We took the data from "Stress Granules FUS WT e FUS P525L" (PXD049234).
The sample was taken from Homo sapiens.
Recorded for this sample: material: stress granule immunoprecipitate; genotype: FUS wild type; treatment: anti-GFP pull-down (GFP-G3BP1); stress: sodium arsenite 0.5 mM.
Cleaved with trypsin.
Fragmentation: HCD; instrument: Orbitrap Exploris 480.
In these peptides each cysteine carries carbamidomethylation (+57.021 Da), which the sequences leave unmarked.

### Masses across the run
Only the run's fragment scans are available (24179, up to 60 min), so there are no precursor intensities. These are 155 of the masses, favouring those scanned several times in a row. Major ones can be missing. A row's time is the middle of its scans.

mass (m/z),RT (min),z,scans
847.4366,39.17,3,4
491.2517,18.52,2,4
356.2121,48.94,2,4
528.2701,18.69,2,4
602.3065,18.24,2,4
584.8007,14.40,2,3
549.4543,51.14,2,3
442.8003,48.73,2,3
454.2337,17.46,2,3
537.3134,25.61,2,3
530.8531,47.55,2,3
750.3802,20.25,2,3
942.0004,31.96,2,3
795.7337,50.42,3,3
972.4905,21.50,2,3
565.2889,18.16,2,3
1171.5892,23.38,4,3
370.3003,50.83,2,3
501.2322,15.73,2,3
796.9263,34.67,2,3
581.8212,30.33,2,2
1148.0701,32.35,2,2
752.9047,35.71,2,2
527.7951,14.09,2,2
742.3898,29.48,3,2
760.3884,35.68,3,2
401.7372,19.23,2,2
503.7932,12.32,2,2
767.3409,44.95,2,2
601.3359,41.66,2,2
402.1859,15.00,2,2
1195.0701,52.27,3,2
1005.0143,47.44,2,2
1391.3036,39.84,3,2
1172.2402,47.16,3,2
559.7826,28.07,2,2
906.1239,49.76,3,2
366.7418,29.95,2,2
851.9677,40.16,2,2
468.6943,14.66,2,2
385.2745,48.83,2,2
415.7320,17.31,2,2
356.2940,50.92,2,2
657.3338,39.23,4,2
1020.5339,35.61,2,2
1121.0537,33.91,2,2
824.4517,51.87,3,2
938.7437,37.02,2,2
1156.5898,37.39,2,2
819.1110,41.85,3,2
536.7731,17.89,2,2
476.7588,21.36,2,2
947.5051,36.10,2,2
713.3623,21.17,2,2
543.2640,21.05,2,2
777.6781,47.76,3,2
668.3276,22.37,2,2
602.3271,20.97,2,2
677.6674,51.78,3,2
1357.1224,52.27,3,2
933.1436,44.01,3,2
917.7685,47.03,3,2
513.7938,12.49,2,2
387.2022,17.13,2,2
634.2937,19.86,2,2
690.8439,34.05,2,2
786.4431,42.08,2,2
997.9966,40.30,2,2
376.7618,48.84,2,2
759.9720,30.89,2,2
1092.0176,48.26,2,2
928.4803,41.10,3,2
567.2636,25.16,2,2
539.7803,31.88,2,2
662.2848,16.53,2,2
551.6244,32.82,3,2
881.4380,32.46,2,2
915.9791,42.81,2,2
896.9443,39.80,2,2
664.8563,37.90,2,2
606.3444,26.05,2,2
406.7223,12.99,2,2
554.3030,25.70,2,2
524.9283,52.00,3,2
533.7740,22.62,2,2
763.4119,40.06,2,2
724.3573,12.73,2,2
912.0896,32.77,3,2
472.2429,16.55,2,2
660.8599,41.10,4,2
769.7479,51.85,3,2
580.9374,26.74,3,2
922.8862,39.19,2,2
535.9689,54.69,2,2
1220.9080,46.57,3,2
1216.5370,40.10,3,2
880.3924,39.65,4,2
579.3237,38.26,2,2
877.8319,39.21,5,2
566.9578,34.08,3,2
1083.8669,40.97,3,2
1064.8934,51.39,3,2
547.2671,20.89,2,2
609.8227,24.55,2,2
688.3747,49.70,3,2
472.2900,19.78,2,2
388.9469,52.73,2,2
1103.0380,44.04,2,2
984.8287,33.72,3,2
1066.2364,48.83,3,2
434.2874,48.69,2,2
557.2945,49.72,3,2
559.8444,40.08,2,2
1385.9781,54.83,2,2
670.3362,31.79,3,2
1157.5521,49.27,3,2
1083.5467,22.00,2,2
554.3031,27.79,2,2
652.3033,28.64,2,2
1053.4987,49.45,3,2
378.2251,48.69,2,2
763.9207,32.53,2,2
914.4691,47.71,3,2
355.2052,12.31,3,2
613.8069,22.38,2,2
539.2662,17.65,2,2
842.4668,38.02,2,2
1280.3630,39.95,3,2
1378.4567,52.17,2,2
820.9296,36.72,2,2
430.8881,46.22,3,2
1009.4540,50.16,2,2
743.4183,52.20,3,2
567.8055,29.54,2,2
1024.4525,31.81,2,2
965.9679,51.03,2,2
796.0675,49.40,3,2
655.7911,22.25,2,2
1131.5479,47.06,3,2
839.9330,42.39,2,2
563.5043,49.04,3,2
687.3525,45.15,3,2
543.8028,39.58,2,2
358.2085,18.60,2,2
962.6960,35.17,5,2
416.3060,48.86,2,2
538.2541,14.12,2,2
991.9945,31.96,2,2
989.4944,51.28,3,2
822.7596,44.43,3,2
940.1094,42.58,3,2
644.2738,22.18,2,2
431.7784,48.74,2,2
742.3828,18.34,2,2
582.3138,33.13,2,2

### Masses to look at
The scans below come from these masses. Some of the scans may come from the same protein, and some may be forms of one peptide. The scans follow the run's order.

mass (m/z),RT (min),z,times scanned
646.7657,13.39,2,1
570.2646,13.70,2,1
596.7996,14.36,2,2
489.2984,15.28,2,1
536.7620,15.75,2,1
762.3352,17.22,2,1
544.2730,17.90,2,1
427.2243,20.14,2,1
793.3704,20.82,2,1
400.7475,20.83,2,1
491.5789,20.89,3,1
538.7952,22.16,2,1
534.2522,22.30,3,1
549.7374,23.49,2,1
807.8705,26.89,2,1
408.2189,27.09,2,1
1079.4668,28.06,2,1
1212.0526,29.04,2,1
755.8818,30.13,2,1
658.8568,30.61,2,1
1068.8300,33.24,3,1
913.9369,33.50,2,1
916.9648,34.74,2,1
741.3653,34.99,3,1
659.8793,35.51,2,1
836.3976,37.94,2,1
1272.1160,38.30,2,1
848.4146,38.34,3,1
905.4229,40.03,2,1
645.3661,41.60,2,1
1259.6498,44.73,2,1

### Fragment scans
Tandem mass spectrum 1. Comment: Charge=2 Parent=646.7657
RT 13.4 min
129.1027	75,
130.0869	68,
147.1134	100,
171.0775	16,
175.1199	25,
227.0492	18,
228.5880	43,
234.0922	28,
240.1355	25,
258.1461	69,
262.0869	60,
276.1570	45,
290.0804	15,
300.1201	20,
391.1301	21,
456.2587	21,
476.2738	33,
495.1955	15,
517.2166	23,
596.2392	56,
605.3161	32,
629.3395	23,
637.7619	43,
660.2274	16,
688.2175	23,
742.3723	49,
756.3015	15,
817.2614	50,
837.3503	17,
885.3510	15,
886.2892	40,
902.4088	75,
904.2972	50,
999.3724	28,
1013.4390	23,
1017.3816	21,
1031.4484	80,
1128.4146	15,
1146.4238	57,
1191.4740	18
First choice: TCECHESIEK
ID confidence: 0.99
Source protein: Centrosomal protein of 192 kDa (CEP192, Q8TEP8)
Labelled peaks: y1-H2O 129.1027 | y1-NH3 130.0869 | y1 147.1134 | a2 234.0922 | y2-H2O 258.1461 | b2 262.0869 | y2 276.1570 | int CE 290.0804 | b3 391.1301 | y4 476.2738 | y9 2+ 596.2392 | y5 605.3161 | prec-H2O 2+ 637.7619 | a5 660.2274 | b5 688.2175 | y6 742.3723 | b6 817.2614 | b7-H2O 886.2892 | y7 902.4088 | b7 904.2972 | b8-H2O 999.3724 | y8-H2O 1013.4390 | b8 1017.3816 | y8 1031.4484 | b9-H2O 1128.4146 | b9 1146.4238 | y9 1191.4740

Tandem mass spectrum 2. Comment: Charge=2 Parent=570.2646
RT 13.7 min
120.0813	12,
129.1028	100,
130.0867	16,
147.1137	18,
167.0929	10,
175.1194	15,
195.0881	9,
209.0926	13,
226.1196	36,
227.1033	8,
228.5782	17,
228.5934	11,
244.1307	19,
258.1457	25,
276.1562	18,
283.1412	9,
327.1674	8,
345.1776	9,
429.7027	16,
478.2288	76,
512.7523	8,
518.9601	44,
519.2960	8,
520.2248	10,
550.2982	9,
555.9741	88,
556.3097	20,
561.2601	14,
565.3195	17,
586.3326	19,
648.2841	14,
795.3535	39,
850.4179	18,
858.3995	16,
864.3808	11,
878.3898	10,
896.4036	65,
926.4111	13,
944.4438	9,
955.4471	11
First choice: DKTFQEDEK
ID confidence: 0.99
Source protein: Centrosomal protein of 192 kDa (CEP192, Q8TEP8)
Labelled peaks: immonium F 120.0813 | y1-H2O 129.1028 | y1-NH3 130.0867 | y1 147.1137 | b2-H2O 226.1196 | b2-NH3 227.1033 | b2 244.1307 | y2-H2O 258.1457 | y2 276.1562 | b3-H2O 327.1674 | b3 345.1776 | y8 2+ 512.7523 | y4 520.2248 | prec-H2O 2+ 561.2601 | y5 648.2841 | y6 795.3535 | b7 864.3808 | y7-H2O 878.3898 | y7 896.4036

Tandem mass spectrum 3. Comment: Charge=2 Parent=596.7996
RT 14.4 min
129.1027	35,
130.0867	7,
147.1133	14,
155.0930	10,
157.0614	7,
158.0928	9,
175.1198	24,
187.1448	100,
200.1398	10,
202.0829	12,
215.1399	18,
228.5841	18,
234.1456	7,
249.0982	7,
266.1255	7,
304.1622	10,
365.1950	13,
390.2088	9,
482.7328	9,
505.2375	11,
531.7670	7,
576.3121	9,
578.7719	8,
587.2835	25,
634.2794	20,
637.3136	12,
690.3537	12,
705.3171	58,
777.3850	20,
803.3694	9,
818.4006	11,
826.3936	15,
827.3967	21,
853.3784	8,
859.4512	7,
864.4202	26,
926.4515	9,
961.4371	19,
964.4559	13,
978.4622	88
First choice: TINSSNSVTNR
ID confidence: 0.99
Source protein: Centrosomal protein of 192 kDa (CEP192, Q8TEP8)
Labelled peaks: y1-NH3 158.0928 | y1 175.1198 | a2 187.1448 | int NS 202.0829 | b2 215.1399 | y3 390.2088 | y5 576.3121 | y6 690.3537 | y7 777.3850 | y8 864.4202 | y9-NH3 961.4371 | y9 978.4622

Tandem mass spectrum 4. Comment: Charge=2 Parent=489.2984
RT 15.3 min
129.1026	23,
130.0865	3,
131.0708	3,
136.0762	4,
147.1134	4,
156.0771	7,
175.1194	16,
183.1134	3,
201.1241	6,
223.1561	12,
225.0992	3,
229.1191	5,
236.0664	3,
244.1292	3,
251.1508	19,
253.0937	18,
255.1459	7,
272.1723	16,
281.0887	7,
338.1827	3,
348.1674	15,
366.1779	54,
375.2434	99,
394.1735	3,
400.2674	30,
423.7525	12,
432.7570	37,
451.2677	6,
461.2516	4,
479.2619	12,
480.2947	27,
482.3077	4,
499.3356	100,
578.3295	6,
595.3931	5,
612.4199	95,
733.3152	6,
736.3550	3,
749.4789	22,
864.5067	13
First choice: IDHLVKPR
ID confidence: 0.99
Source protein: Centrosomal protein of 192 kDa (CEP192, Q8TEP8)
Labelled peaks: y1 175.1194 | a2 201.1241 | int HL-CO 223.1561 | int DH-CO 225.0992 | b2 229.1191 | int HL 251.1508 | int DH 253.0937 | y2-NH3 255.1459 | y2 272.1723 | a3 338.1827 | b3-H2O 348.1674 | b3 366.1779 | y6 2+ 375.2434 | y3 400.2674 | y7-H2O 2+ 423.7525 | y7 2+ 432.7570 | a4 451.2677 | b4-H2O 461.2516 | b4 479.2619 | prec-H2O 2+ 480.2947 | y4-NH3 482.3077 | y4 499.3356 | b5 578.3295 | y5-NH3 595.3931 | y5 612.4199 | y6 749.4789 | y7 864.5067

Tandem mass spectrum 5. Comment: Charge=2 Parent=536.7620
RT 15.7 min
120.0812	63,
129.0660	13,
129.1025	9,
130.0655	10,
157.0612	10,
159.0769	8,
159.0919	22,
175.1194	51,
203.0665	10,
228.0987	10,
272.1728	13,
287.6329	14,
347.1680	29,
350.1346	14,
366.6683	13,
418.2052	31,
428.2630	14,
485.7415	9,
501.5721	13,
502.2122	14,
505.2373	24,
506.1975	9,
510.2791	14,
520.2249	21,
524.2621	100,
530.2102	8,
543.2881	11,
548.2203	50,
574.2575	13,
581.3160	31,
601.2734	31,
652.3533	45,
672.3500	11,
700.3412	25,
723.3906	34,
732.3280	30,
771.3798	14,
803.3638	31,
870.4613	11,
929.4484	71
First choice: SDFAAATHPR
ID confidence: 0.99
Source protein: M-phase phosphoprotein 9 (MPHOSPH9, Q99550)
Labelled peaks: immonium F 120.0812 | y1 175.1194 | b2 203.0665 | y2 272.1728 | b3 350.1346 | y4 510.2791 | y5 581.3160 | y6 652.3533 | y7 723.3906 | y8 870.4613

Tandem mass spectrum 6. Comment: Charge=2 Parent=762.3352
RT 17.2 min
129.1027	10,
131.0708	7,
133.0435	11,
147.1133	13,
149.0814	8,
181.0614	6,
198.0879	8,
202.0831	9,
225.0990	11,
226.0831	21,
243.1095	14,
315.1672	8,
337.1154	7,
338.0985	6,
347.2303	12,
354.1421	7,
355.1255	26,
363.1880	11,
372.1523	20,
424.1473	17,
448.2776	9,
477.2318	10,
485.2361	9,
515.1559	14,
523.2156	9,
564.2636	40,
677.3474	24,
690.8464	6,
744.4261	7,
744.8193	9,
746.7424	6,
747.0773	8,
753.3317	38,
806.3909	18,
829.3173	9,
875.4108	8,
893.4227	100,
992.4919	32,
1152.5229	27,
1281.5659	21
First choice: QNECVSEISNSEK
ID confidence: 0.99
Source protein: Centrosomal protein of 192 kDa (CEP192, Q8TEP8)
Labelled peaks: y1-H2O 129.1027 | immonium C(cam) 133.0435 | y1 147.1133 | int SN 202.0831 | b2-H2O 225.0990 | b2-NH3 226.0831 | b2 243.1095 | int ISN 315.1672 | b3-H2O 354.1421 | b3-NH3 355.1255 | y3 363.1880 | b3 372.1523 | y4 477.2318 | b4-NH3 515.1559 | y5 564.2636 | y6 677.3474 | prec-H2O 2+ 753.3317 | y7 806.3909 | b7-H2O 829.3173 | y8-H2O 875.4108 | y8 893.4227 | y9 992.4919 | y10 1152.5229 | y11 1281.5659

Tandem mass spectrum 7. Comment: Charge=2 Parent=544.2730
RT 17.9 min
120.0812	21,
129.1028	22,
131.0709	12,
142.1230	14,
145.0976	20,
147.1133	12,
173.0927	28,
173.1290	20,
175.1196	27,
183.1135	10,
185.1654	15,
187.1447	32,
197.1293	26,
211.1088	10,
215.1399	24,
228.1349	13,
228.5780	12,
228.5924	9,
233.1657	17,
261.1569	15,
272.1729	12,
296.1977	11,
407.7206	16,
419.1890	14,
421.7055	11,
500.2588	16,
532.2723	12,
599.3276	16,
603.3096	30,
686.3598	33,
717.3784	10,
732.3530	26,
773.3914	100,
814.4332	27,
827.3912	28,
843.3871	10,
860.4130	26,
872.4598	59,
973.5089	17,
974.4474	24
First choice: LNQEALEDR
ID confidence: 0.99
Source protein: M-phase phosphoprotein 9 (MPHOSPH9, Q99550)
Labelled peaks: y1 175.1196 | b2-NH3 211.1088 | b2 228.1349 | y3 419.1890 | y7-H2O 2+ 421.7055 | y4 532.2723 | y5 603.3096 | y6 732.3530 | y7-NH3 843.3871 | y7 860.4130 | y8 974.4474

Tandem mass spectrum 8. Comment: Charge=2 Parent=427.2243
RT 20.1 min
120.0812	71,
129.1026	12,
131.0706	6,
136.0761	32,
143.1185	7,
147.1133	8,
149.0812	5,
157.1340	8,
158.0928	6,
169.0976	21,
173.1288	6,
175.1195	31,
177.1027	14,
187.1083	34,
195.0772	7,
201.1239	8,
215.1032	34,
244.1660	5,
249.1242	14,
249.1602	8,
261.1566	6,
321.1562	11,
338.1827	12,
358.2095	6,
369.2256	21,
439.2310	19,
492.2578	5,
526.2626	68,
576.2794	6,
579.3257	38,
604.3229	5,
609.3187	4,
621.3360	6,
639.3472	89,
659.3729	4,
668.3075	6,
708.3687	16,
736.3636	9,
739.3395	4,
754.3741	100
First choice: VDLSTYR
ID confidence: 0.99
Source protein: Centrosomal protein of 192 kDa (CEP192, Q8TEP8)
Labelled peaks: immonium Y 136.0761 | y1-NH3 158.0928 | int LS-CO 173.1288 | y1 175.1195 | a2 187.1083 | int LS 201.1239 | b2 215.1032 | y2-NH3 321.1562 | y2 338.1827 | y3 439.2310 | y4 526.2626 | y5-H2O 621.3360 | y5 639.3472 | y6-H2O 736.3636 | y6 754.3741

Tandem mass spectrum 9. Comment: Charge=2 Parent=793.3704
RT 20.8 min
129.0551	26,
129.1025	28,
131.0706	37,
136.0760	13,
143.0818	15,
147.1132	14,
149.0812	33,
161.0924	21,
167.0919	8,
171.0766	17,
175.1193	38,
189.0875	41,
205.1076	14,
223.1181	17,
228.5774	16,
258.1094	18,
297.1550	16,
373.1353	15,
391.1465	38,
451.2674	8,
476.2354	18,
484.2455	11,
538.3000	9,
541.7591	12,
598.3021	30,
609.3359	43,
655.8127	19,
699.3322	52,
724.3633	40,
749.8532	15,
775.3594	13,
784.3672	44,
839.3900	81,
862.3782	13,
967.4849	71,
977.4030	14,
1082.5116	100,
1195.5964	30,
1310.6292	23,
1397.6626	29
First choice: STSDLDKDDASYLR
ID confidence: 0.99
Source protein: Centrosomal protein of 192 kDa (CEP192, Q8TEP8)
Labelled peaks: immonium Y 136.0760 | a2 161.0924 | b2-H2O 171.0766 | y1 175.1193 | b2 189.0875 | b3-H2O 258.1094 | b4-H2O 373.1353 | b4 391.1465 | y3 451.2674 | y8 2+ 484.2455 | y4 538.3000 | y9 2+ 541.7591 | y10 2+ 598.3021 | y5 609.3359 | y11 2+ 655.8127 | y12 2+ 699.3322 | y6 724.3633 | y13 2+ 749.8532 | prec-H2O 2+ 784.3672 | y7 839.3900 | b8 862.3782 | y8 967.4849 | b9 977.4030 | y9 1082.5116 | y10 1195.5964 | y11 1310.6292 | y12 1397.6626

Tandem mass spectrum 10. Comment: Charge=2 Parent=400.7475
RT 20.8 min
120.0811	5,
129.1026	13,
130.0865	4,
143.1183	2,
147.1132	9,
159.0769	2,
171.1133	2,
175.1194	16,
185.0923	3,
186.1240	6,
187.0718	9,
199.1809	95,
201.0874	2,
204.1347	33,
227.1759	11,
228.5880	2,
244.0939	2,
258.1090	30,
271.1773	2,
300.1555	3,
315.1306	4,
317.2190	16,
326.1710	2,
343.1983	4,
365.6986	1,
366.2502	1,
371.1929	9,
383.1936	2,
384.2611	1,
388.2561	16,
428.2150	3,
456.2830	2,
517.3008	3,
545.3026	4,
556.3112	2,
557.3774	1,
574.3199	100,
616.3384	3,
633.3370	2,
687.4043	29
First choice: LIGEALGK
ID confidence: 0.99
Source protein: Centrosomal protein of 192 kDa (CEP192, Q8TEP8)
Labelled peaks: y1-H2O 129.1026 | y1-NH3 130.0865 | int IG-CO 143.1183 | y1 147.1132 | int GE-CO 159.0769 | int IG 171.1133 | y2-H2O 186.1240 | int GE 187.0718 | a2 199.1809 | int EA 201.0874 | y2 204.1347 | b2 227.1759 | int GEA 258.1090 | int IGE 300.1555 | y3 317.2190 | int IGEA 371.1929 | y4 388.2561 | y5 517.3008 | y6-H2O 556.3112 | y6 574.3199 | y7 687.4043

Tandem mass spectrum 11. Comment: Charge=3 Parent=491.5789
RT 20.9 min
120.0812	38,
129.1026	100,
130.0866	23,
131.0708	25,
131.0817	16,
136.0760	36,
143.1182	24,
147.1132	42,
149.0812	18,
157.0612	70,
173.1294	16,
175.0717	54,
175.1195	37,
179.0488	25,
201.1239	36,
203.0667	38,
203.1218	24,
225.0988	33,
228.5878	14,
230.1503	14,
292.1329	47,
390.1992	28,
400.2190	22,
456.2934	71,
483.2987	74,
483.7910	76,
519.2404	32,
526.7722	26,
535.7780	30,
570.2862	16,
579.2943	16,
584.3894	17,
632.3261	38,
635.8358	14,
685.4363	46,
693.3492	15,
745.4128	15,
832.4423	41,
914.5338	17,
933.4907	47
First choice: SDLSHTSLLENEK
ID confidence: 0.99
Source protein: Centrosomal protein of 192 kDa (CEP192, Q8TEP8)
Labelled peaks: y1-H2O 129.1026 | y1-NH3 130.0866 | y1 147.1132 | a2 175.0717 | b2 203.0667 | y3 390.1992 | y4 519.2404 | y9-H2O 2+ 526.7722 | y9 2+ 535.7780 | y10-H2O 2+ 570.2862 | y10 2+ 579.2943 | y5 632.3261 | y11 2+ 635.8358 | y12 2+ 693.3492 | y6 745.4128 | y7 832.4423 | y8 933.4907

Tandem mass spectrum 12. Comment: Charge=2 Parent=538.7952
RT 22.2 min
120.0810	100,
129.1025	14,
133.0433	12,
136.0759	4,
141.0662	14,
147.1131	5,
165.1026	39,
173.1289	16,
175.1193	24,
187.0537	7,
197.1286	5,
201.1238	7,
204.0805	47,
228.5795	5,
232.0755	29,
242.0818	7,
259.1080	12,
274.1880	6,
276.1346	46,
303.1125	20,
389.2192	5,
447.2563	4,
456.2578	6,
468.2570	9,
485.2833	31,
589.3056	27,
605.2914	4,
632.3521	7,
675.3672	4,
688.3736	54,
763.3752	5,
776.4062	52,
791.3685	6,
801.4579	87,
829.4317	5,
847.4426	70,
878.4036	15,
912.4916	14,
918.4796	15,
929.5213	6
First choice: FQIVNNSVR
ID confidence: 0.99
Source protein: Centrosomal protein of 192 kDa (CEP192, Q8TEP8)
Labelled peaks: immonium F 120.0810 | y1 175.1193 | b2-NH3 259.1080 | y2 274.1880 | b2 276.1346 | b3 389.2192 | y8-H2O 2+ 456.2578 | y5 589.3056 | y6 688.3736 | y7 801.4579 | y8-NH3 912.4916 | y8 929.5213

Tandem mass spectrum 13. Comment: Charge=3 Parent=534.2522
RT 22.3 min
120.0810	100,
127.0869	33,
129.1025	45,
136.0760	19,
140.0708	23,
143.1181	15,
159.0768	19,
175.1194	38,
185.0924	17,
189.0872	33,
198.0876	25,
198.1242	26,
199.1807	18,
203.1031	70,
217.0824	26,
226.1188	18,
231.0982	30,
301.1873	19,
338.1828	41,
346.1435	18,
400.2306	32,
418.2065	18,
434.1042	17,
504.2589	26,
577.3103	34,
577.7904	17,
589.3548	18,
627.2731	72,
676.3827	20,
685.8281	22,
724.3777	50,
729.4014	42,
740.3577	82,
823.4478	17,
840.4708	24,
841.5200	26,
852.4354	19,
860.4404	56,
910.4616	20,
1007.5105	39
First choice: TEDTFFMSNKPQR
ID confidence: 0.99
Source protein: Centrosomal protein of 192 kDa (CEP192, Q8TEP8)
Labelled peaks: immonium F 120.0810 | y1 175.1194 | a2 203.1031 | b2 231.0982 | y3 400.2306 | y8 2+ 504.2589 | y9 2+ 577.7904 | y11 2+ 685.8281 | y6 729.4014 | y7 860.4404 | y8 1007.5105

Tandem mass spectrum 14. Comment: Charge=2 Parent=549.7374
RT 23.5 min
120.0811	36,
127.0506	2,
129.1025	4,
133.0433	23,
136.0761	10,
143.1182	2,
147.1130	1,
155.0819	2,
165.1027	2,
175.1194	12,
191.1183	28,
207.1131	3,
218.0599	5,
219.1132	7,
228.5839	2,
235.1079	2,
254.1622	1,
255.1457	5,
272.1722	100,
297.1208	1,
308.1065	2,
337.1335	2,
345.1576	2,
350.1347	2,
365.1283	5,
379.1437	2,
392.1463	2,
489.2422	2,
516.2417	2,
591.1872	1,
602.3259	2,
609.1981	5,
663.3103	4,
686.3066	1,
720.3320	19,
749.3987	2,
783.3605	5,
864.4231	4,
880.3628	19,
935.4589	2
First choice: AFCGFEDPR
ID confidence: 0.99
Source protein: Plectin (PLEC, Q15149)
Labelled peaks: immonium F 120.0811 | immonium C(cam) 133.0433 | y1 175.1194 | a2 191.1183 | int CG 218.0599 | b2 219.1132 | y2-H2O 254.1622 | y2-NH3 255.1457 | y2 272.1722 | int FC 308.1065 | int FCG 365.1283 | b3 379.1437 | int FED 392.1463 | y4 516.2417 | y5 663.3103 | y6 720.3320 | y7 880.3628

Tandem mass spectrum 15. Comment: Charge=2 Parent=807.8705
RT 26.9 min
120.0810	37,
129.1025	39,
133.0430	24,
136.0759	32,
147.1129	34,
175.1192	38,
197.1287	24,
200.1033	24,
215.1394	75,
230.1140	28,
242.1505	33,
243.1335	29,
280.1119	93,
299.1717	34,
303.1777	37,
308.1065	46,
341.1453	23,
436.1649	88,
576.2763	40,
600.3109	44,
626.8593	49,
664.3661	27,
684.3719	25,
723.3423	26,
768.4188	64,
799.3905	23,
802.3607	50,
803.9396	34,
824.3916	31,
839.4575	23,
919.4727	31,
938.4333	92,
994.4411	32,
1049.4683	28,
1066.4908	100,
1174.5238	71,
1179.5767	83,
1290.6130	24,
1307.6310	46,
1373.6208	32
First choice: CFQLQNTFGSEQR
ID confidence: 0.99
Source protein: Centrosomal protein of 192 kDa (CEP192, Q8TEP8)
Labelled peaks: immonium F 120.0810 | a1 133.0430 | y1 175.1192 | int QL 242.1505 | a2 280.1119 | y2 303.1777 | b2 308.1065 | b3 436.1649 | y5 576.2763 | y6 723.3423 | y7 824.3916 | y8 938.4333 | y9-NH3 1049.4683 | y9 1066.4908 | y10 1179.5767 | y11-NH3 1290.6130 | y11 1307.6310

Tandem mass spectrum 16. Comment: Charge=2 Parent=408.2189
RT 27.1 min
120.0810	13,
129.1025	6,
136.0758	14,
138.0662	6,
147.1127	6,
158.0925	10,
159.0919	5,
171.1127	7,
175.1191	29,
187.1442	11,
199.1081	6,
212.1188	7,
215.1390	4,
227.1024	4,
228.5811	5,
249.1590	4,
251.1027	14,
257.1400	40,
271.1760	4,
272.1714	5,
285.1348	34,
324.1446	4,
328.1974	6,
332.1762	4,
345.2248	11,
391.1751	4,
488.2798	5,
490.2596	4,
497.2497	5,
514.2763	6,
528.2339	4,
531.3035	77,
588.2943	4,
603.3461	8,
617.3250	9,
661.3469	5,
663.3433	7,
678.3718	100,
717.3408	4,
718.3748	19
First choice: PGCRGLR
ID confidence: 0.70
Competing matches: PTEEALR - 0.15
Another sequence also explains some of the peaks.
Labelled peaks for the first candidate: y1-NH3 158.0925 | y1 175.1191 | b4-H2O 2+ 227.1024 | y2-NH3 271.1760 | y3-NH3 328.1974 | y3 345.2248 | b5 528.2339 | y5 661.3469 | y6 718.3748

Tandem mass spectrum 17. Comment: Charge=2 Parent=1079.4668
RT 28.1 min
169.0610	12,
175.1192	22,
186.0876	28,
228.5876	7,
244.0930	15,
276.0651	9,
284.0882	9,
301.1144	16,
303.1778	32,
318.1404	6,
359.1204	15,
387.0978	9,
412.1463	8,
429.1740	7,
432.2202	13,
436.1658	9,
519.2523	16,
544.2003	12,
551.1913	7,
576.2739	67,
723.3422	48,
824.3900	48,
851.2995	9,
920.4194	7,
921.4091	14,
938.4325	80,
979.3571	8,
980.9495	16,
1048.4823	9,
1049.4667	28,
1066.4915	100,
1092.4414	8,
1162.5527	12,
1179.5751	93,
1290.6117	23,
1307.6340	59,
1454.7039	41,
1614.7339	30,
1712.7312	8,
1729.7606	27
Against scan 15, the neutral mass is about 543.19 Da heavier. Shared peaks include scan 15's y2, y5, y6, y7, y8, y9, y10 and y11. Shifted by that mass: scan 15's b2 to 851.2995 (b7 here), b3 to 979.3571 (b8 here).
First choice: GQDQDCFQLQNTFGSEQR
ID confidence: 0.99
Source protein: Centrosomal protein of 192 kDa (CEP192, Q8TEP8)
Labelled peaks: b2-NH3 169.0610 | y1 175.1192 | b2 186.0876 | int QD 244.0930 | int DC 276.0651 | b3-NH3 284.0882 | b3 301.1144 | y2 303.1778 | int DQD 359.1204 | b4-NH3 412.1463 | b4 429.1740 | y3 432.2202 | int CFQ 436.1658 | y4 519.2523 | b5 544.2003 | int QDCF 551.1913 | y5 576.2739 | y6 723.3422 | y7 824.3900 | b7 851.2995 | y8-H2O 920.4194 | y8-NH3 921.4091 | y8 938.4325 | b8 979.3571 | y9-H2O 1048.4823 | y9-NH3 1049.4667 | y9 1066.4915 | b9 1092.4414 | y10-NH3 1162.5527 | y10 1179.5751 | y11-NH3 1290.6117 | y11 1307.6340 | y12 1454.7039 | y13 1614.7339 | y14-NH3 1712.7312 | y14 1729.7606

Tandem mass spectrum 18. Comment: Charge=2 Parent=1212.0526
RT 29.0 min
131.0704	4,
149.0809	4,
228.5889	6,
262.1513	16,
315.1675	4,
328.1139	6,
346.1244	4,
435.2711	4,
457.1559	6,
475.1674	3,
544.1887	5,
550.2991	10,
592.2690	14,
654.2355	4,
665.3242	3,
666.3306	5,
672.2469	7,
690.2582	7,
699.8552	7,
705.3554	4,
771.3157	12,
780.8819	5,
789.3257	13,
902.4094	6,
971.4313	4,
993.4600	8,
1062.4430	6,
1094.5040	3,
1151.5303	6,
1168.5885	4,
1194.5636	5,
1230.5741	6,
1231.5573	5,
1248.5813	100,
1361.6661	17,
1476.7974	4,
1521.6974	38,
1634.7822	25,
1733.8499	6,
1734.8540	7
First choice: ESEESQVICLPGTSNSIGTGDSR
ID confidence: 0.99
Source protein: Centrosomal protein of 192 kDa (CEP192, Q8TEP8)
Labelled peaks: y2 262.1513 | int SQV 315.1675 | b3-H2O 328.1139 | b3 346.1244 | b4-H2O 457.1559 | b4 475.1674 | b5-H2O 544.1887 | y6 592.2690 | b6-H2O 672.2469 | b6 690.2582 | y7 705.3554 | b7-H2O 771.3157 | b7 789.3257 | b8 902.4094 | y10 993.4600 | b9 1062.4430 | y11 1094.5040 | y12 1151.5303 | y13-H2O 1230.5741 | y13-NH3 1231.5573 | y13 1248.5813 | y14 1361.6661 | y15 1521.6974 | y16 1634.7822 | y17 1733.8499 | y17 M+1 1734.8540

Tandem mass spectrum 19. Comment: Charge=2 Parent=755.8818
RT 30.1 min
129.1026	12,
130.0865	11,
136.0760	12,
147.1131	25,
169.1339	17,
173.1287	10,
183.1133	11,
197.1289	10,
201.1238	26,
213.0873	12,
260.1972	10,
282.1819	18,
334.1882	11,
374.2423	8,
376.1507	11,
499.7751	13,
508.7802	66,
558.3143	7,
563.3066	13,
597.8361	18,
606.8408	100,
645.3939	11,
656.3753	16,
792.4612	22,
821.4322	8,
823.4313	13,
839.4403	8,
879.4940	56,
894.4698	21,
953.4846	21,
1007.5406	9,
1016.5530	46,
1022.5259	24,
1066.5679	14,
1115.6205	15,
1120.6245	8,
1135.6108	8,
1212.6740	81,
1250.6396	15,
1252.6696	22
First choice: YPDIQASYLVEGR
ID confidence: 0.90
Source protein: Centrosomal protein of 192 kDa (CEP192, Q8TEP8)
Labelled peaks: immonium Y 136.0760 | b3 376.1507 | y7 823.4313 | y8 894.4698 | y9 1022.5259 | y10 1135.6108 | y11 1250.6396
Probably mixed in: ISVPVHSFASLNIK, 2+, precursor 756.43. Ions: y1 147.1131 | b2 201.1238 | y2 260.1972 | y3 374.2423 | y6 645.3939 | y7 792.4612 | y8 879.4940 | y9 1016.5530 | y10 1115.6205 | y11 1212.6740 | b12 1252.6696

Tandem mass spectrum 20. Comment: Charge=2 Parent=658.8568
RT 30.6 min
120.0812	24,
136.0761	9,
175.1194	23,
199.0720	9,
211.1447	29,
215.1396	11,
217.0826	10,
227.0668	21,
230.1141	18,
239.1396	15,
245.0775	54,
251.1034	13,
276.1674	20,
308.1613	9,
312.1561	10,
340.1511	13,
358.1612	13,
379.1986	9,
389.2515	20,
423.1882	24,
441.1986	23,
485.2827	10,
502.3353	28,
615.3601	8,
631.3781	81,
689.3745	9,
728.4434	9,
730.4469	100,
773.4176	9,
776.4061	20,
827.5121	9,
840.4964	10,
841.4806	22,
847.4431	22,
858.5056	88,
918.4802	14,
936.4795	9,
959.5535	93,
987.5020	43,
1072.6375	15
First choice: EDLTQVELLTR
ID confidence: 0.99
Source protein: Centrosomal protein of 192 kDa (CEP192, Q8TEP8)
Labelled peaks: y1 175.1194 | int LT 215.1396 | a2 217.0826 | b2-H2O 227.0668 | int TQ 230.1141 | b2 245.0775 | y2 276.1674 | b3-H2O 340.1511 | b3 358.1612 | y3 389.2515 | b4-H2O 441.1986 | y4 502.3353 | y5 631.3781 | y6 730.4469 | y7-H2O 840.4964 | y7-NH3 841.4806 | y7 858.5056 | y8 959.5535 | y9 1072.6375

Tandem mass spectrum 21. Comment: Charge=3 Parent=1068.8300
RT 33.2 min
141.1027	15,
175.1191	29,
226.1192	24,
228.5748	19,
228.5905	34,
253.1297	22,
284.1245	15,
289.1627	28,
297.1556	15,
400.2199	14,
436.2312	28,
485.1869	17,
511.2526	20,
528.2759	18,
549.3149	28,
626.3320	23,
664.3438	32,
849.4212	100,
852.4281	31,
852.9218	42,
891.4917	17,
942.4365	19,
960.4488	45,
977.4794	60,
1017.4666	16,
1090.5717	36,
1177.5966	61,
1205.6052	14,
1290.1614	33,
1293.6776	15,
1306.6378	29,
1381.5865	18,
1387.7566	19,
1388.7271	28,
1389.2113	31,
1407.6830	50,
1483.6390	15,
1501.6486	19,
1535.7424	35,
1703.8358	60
First choice: QSALQMETAGPEEEPAGATESLQGQDLFNR
ID confidence: 0.99
Source protein: Centrosomal protein of 192 kDa (CEP192, Q8TEP8)
Labelled peaks: y1 175.1191 | int AGP 226.1192 | int GPE 284.1245 | y2 289.1627 | int PAGA 297.1556 | b4 400.2199 | y3 436.2312 | int PEEE 485.1869 | b5-NH3 511.2526 | b5 528.2759 | y4 549.3149 | y5 664.3438 | y7 849.4212 | y16 2+ 852.4281 | b9-H2O 942.4365 | b9 960.4488 | y8 977.4794 | b10 1017.4666 | y9 1090.5717 | y10 1177.5966 | y11 1306.6378 | y12 1407.6830 | b14-H2O 1483.6390 | b14 1501.6486 | y14 1535.7424 | y16 1703.8358

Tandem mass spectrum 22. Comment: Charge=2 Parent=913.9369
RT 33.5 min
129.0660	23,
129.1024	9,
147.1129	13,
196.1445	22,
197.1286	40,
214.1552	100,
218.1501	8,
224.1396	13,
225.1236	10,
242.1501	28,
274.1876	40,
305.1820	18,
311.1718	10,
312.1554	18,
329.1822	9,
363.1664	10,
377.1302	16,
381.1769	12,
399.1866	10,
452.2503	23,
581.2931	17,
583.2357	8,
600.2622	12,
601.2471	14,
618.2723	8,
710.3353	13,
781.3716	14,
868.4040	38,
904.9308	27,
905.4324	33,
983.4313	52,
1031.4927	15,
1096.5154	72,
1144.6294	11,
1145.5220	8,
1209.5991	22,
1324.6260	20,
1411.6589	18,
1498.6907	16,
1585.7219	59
First choice: QISSSDILDSAEEFSAK
ID confidence: 0.99
Source protein: Centrosomal protein of 192 kDa (CEP192, Q8TEP8)
Labelled peaks: y1-H2O 129.1024 | y1 147.1129 | a2 214.1552 | y2 218.1501 | b2-H2O 224.1396 | b2-NH3 225.1236 | b2 242.1501 | y3 305.1820 | b3-H2O 311.1718 | b3-NH3 312.1554 | b3 329.1822 | int SSSD 377.1302 | b4-NH3 399.1866 | y4 452.2503 | y5 581.2931 | b6-H2O 600.2622 | b6-NH3 601.2471 | b6 618.2723 | y6 710.3353 | y7 781.3716 | y8 868.4040 | prec-H2O 2+ 904.9308 | prec-H2O 2+ M+1 905.4324 | y9 983.4313 | y10 1096.5154 | y11 1209.5991 | y12 1324.6260 | y13 1411.6589 | y14 1498.6907 | y15 1585.7219

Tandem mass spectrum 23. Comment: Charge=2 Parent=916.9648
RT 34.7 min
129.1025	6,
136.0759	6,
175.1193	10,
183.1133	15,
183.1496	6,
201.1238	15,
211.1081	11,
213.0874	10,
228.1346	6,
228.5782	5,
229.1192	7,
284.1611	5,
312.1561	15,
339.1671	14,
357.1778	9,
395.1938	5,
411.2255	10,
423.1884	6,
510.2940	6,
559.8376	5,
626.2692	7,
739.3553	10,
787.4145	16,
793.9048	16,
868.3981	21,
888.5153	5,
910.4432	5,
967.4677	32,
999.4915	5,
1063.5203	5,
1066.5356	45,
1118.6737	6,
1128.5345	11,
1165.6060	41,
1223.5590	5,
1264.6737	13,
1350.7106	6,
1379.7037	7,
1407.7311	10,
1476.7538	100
First choice: EVQPDVVVVELCQYR
ID confidence: 0.99
Source protein: TraB domain-containing protein (TRABD, Q9H4I3)
Labelled peaks: immonium Y 136.0759 | y1 175.1193 | a2 201.1238 | b2-H2O 211.1081 | int PD 213.0874 | int VQ 228.1346 | b2 229.1192 | int PDV 312.1561 | b3-H2O 339.1671 | b3 357.1778 | int PDVV 411.2255 | int PDVVV 510.2940 | y4 626.2692 | y5 739.3553 | y13-H2O 2+ 793.9048 | y6 868.3981 | y7 967.4677 | y8 1066.5356 | y9 1165.6060 | y10 1264.6737 | y11 1379.7037 | y12 1476.7538
Probably mixed in: AYHEQLSVAEITNACFEPANQMVK, 3+, precursor 917.44. Ions: y7 787.4145 | b9 999.4915 | y9 1063.5203 | b10 1128.5345 | y10 1223.5590

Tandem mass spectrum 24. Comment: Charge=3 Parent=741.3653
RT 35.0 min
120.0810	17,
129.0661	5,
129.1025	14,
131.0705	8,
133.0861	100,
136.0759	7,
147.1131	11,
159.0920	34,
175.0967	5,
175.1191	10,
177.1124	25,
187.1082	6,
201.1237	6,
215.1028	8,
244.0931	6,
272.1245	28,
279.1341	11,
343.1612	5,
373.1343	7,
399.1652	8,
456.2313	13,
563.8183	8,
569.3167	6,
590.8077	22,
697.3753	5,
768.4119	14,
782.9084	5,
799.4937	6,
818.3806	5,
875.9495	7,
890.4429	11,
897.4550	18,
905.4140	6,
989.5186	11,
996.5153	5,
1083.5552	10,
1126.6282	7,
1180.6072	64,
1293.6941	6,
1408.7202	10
First choice: VDGAEWGVDLPSVEAQLGSHR
ID confidence: 0.99
Source protein: Plectin (PLEC, Q15149)
Labelled peaks: int GA 129.0661 | immonium W 159.0920 | y1 175.1191 | a2 187.1082 | b2 215.1028 | int DGA 244.0931 | b3 272.1245 | b4 343.1612 | int DGAE 373.1343 | y4 456.2313 | y5 569.3167 | y11 2+ 590.8077 | y6 697.3753 | y7 768.4119 | y15 2+ 782.9084 | y16 2+ 875.9495 | y8 897.4550 | y9 996.5153 | y10 1083.5552 | y11 1180.6072 | y12 1293.6941 | y13 1408.7202

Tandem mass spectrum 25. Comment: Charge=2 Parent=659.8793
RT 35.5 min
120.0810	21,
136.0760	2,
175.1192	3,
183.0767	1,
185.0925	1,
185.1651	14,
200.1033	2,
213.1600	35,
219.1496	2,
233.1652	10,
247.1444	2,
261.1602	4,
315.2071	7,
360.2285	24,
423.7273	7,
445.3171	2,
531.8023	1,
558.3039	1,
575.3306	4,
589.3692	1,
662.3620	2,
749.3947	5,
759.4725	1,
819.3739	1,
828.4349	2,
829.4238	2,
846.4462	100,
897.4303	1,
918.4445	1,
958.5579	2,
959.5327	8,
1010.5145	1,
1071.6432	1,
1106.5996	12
First choice: VLFIPSSPGVFR
ID confidence: 0.99
Source protein: Centrosomal protein of 192 kDa (CEP192, Q8TEP8)
Labelled peaks: immonium F 120.0810 | y1 175.1192 | int PS 185.0925 | a2 185.1651 | b2 213.1600 | int VF-CO 219.1496 | int LF-CO 233.1652 | int VF 247.1444 | int LF 261.1602 | b3 360.2285 | y8 2+ 423.7273 | y5-NH3 558.3039 | y5 575.3306 | y6 662.3620 | y7 749.3947 | y8-H2O 828.4349 | y8-NH3 829.4238 | y8 846.4462 | y9 959.5327 | y10 1106.5996

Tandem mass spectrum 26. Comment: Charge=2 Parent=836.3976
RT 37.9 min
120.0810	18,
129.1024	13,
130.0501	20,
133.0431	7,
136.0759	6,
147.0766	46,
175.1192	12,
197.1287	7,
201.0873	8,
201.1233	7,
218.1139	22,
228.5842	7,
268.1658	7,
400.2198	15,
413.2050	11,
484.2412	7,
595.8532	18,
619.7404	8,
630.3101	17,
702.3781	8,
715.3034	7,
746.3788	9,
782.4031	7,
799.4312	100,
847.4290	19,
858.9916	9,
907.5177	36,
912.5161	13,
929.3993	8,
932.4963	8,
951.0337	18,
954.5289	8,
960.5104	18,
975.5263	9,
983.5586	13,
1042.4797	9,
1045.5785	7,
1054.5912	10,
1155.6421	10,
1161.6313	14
Compared with scan 24, this peptide measures about 550.29 Da lighter. Moved by the same mass: scan 24's y6 to 147.0766 (y1 here), y7 to 218.1139 (y2 here), y11 to 630.3101 (y6 here).
First choice: VDGAEWGVDLPSVEAQ
ID confidence: 0.90
Source protein: Plectin (PLEC, Q15149)
Labelled peaks: y1-NH3 130.0501 | y1 147.0766 | y2-NH3 201.0873 | y2 218.1139 | int DLPS 413.2050 | int PSVEA 484.2412 | y6 630.3101 | b7 715.3034 | b9 929.3993 | b10 1042.4797

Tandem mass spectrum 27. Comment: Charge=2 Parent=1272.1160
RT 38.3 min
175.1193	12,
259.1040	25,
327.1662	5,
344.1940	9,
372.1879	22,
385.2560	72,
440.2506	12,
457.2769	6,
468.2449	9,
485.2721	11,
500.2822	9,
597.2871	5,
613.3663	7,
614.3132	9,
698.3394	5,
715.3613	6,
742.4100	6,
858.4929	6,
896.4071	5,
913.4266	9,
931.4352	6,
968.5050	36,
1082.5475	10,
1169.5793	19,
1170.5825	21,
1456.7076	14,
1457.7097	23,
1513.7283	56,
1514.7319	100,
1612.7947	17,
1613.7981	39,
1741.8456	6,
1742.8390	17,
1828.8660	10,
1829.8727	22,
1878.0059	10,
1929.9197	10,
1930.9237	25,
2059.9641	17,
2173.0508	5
First choice: SGNLLETSEVGWTSNPEELDPIR
ID confidence: 0.99
Source protein: Centrosomal protein of 192 kDa (CEP192, Q8TEP8)
Labelled peaks: y1 175.1193 | b3 259.1040 | a4 344.1940 | b4 372.1879 | y3 385.2560 | a5 457.2769 | b5-NH3 468.2449 | b5 485.2721 | y4 500.2822 | b6-NH3 597.2871 | y5 613.3663 | b6 614.3132 | b7-NH3 698.3394 | b7 715.3613 | y6 742.4100 | b9-H2O 913.4266 | b9 931.4352 | y8 968.5050 | y9 1082.5475 | y10 1169.5793 | y10 M+1 1170.5825 | y12 1456.7076 | y12 M+1 1457.7097 | y13 1513.7283 | y13 M+1 1514.7319 | y14 1612.7947 | y15 1741.8456 | y16 1828.8660 | y16 M+1 1829.8727 | y17 1929.9197

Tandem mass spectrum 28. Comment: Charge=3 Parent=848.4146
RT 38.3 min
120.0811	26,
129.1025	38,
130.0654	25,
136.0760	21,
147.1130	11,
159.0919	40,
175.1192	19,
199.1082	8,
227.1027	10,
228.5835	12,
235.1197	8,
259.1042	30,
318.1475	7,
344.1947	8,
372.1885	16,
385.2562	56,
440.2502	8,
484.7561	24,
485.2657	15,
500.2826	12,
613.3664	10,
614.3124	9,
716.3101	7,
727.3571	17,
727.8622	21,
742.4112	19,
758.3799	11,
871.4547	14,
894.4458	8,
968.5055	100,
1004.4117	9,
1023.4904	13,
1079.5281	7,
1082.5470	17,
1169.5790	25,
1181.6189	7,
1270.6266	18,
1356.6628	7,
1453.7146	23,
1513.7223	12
Same neutral mass as scan 27, at another charge and at about the same time. Recurring here: that scan's y3, y4, y5, y6, y8, y9, y10 and y13.
First choice: SGNLLETSEVGWTSNPEELDPIR
ID confidence: 0.99
Source protein: Centrosomal protein of 192 kDa (CEP192, Q8TEP8)
Labelled peaks: immonium W 159.0919 | y1 175.1192 | int PE-CO 199.1082 | int PE 227.1027 | b3 259.1042 | a4 344.1947 | b4 372.1885 | y3 385.2562 | y8 2+ 484.7561 | y4 500.2826 | y5 613.3664 | b6 614.3124 | y6 742.4112 | y7 871.4547 | y8 968.5055 | y9 1082.5470 | y10 1169.5790 | y11 1270.6266 | y13 1513.7223

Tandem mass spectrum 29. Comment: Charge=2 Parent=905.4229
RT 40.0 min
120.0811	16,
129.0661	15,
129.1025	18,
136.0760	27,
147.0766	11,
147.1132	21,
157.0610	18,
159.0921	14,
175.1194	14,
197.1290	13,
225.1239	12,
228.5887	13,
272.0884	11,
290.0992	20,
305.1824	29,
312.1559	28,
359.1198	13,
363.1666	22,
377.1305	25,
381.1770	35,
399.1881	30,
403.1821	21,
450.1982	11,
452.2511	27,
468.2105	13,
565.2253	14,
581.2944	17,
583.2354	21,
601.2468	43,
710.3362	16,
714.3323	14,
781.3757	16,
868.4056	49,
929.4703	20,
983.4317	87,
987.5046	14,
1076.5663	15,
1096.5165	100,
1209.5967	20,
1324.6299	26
Relative to scan 22, this peptide measures about 17.03 Da lighter. Shared peaks include that scan's y5, y6, y7, y8, y9, y10, y11 and y12. Moved by the same mass: that scan's b2 to 225.1239, b3 to 312.1559, b6 to 601.2468.
First choice: (pyro)-QISSSDILDSAEEFSAK
ID confidence: 0.99
Source protein: Centrosomal protein of 192 kDa (CEP192, Q8TEP8)
Labelled peaks: immonium F 120.0811 | y1-H2O 129.1025 | y1 147.1132 | a2 197.1290 | b2 225.1239 | int SSD-H2O 272.0884 | int SSD 290.0992 | y3 305.1824 | b3 312.1559 | int SSSD 377.1305 | b4-H2O 381.1770 | b4 399.1881 | int SSDI 403.1821 | y4 452.2511 | b5-H2O 468.2105 | y5 581.2944 | b6-H2O 583.2354 | b6 601.2468 | y6 710.3362 | b7 714.3323 | y7 781.3757 | y8 868.4056 | y9 983.4317 | y10 1096.5165 | y11 1209.5967 | y12 1324.6299

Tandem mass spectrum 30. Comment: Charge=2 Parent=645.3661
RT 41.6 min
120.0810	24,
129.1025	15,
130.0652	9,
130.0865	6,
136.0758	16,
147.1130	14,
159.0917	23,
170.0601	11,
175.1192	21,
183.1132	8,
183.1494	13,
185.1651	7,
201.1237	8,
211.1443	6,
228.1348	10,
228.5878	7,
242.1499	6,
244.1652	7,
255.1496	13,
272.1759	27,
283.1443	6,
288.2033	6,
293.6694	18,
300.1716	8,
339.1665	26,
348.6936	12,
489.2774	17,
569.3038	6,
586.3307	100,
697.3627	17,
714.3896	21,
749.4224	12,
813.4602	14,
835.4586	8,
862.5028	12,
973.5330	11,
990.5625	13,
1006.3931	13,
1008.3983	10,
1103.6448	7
First choice: WLQLFNLVEK
ID confidence: 0.99
Source protein: M-phase phosphoprotein 9 (MPHOSPH9, Q99550)
Labelled peaks: immonium F 120.0810 | y1-H2O 129.1025 | y1-NH3 130.0865 | y1 147.1130 | immonium W 159.0917 | a2 272.1759 | b2 300.1716 | y6 749.4224 | y7 862.5028 | y8-NH3 973.5330 | y8 990.5625 | y9 1103.6448

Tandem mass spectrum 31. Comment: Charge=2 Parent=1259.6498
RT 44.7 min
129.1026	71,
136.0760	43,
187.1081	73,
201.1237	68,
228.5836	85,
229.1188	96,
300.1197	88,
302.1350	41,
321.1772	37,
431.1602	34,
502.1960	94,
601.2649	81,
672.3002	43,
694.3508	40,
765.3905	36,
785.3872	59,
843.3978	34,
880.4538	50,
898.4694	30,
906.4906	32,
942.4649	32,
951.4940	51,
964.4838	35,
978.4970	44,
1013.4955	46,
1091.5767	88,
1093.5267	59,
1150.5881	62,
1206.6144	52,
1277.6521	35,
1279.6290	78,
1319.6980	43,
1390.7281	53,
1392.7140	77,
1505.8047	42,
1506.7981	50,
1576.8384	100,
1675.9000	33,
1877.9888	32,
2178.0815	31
First choice: DLLPSDMAVALLEAQAGTGHIIDPA
ID confidence: 0.99
Source protein: Plectin (PLEC, Q15149)
Labelled peaks: y2 187.1081 | a2 201.1237 | b2 229.1188 | int PSD 300.1197 | y3 302.1350 | int PSDM 431.1602 | int PSDMA 502.1960 | int PSDMAV 601.2649 | b8 843.3978 | y9 880.4538 | b9 942.4649 | y10 951.4940 | b10 1013.4955 | y12 1150.5881 | b24-NH3 2+ 1206.6144 | y13 1279.6290 | y14 1392.7140 | y15 1505.8047 | y15 M+1 1506.7981 | y16 1576.8384 | y17 1675.9000 | y19 1877.9888

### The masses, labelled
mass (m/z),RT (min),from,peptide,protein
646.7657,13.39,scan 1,TCECHESIEK,CEP192
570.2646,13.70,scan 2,DKTFQEDEK,CEP192
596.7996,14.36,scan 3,TINSSNSVTNR,CEP192
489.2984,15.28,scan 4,IDHLVKPR,CEP192
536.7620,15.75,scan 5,SDFAAATHPR,MPHOSPH9
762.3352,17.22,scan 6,QNECVSEISNSEK,CEP192
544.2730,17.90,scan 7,LNQEALEDR,MPHOSPH9
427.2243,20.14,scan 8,VDLSTYR,CEP192
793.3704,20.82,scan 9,STSDLDKDDASYLR,CEP192
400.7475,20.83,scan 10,LIGEALGK,CEP192
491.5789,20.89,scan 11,SDLSHTSLLENEK,CEP192
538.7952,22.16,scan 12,FQIVNNSVR,CEP192
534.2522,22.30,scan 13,TEDTFFMSNKPQR,CEP192
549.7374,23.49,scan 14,AFCGFEDPR,PLEC
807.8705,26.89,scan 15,CFQLQNTFGSEQR,CEP192
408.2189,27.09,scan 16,PGCRGLR (uncertain),-
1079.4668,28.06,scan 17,GQDQDCFQLQNTFGSEQR,CEP192
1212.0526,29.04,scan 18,ESEESQVICLPGTSNSIGTGDSR,CEP192
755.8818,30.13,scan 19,YPDIQASYLVEGR,CEP192
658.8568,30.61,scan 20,EDLTQVELLTR,CEP192
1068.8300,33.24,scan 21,QSALQMETAGPEEEPAGATESLQGQDLFNR,CEP192
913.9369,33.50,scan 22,QISSSDILDSAEEFSAK,CEP192
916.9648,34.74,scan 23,EVQPDVVVVELCQYR,TRABD
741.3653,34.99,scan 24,VDGAEWGVDLPSVEAQLGSHR,PLEC
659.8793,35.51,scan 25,VLFIPSSPGVFR,CEP192
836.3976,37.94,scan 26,VDGAEWGVDLPSVEAQ,PLEC
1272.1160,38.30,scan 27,SGNLLETSEVGWTSNPEELDPIR,CEP192
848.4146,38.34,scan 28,SGNLLETSEVGWTSNPEELDPIR,CEP192
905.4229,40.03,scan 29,(pyro)-QISSSDILDSAEEFSAK,CEP192
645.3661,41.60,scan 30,WLQLFNLVEK,MPHOSPH9
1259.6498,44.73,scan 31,DLLPSDMAVALLEAQAGTGHIIDPA,PLEC

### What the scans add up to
- Scans 1, 2, 3, 4, 6, 8, 9, 10, 11, 12, 13, 15, 17, 18, 19, 20, 21, 22, 25, 27, 28 and 29: 20 peptides of Centrosomal protein of 192 kDa (CEP192, Q8TEP8). These scans cover residues 56-68, 118-147, 190-202, 296-318, 451-460, 565-578, 688-700, 747-755, 860-870, 936-948, 1144-1166, 1420-1426, 1446-1457, 1603-1619, 1806-1823, 2153-2161, 2230-2240, 2410-2417 and 2529-2536 of its 2537 residues.
- Scans 5, 7 and 30: 3 peptides of M-phase phosphoprotein 9 (MPHOSPH9, Q99550). These scans cover residues 89-98, 333-342 and 1148-1156 of its 1183 residues.
- Scans 14, 24, 26 and 31: 4 peptides of Plectin (PLEC, Q15149). These scans cover residues 676-696, 3184-3208 and 4492-4500 of its 4684 residues.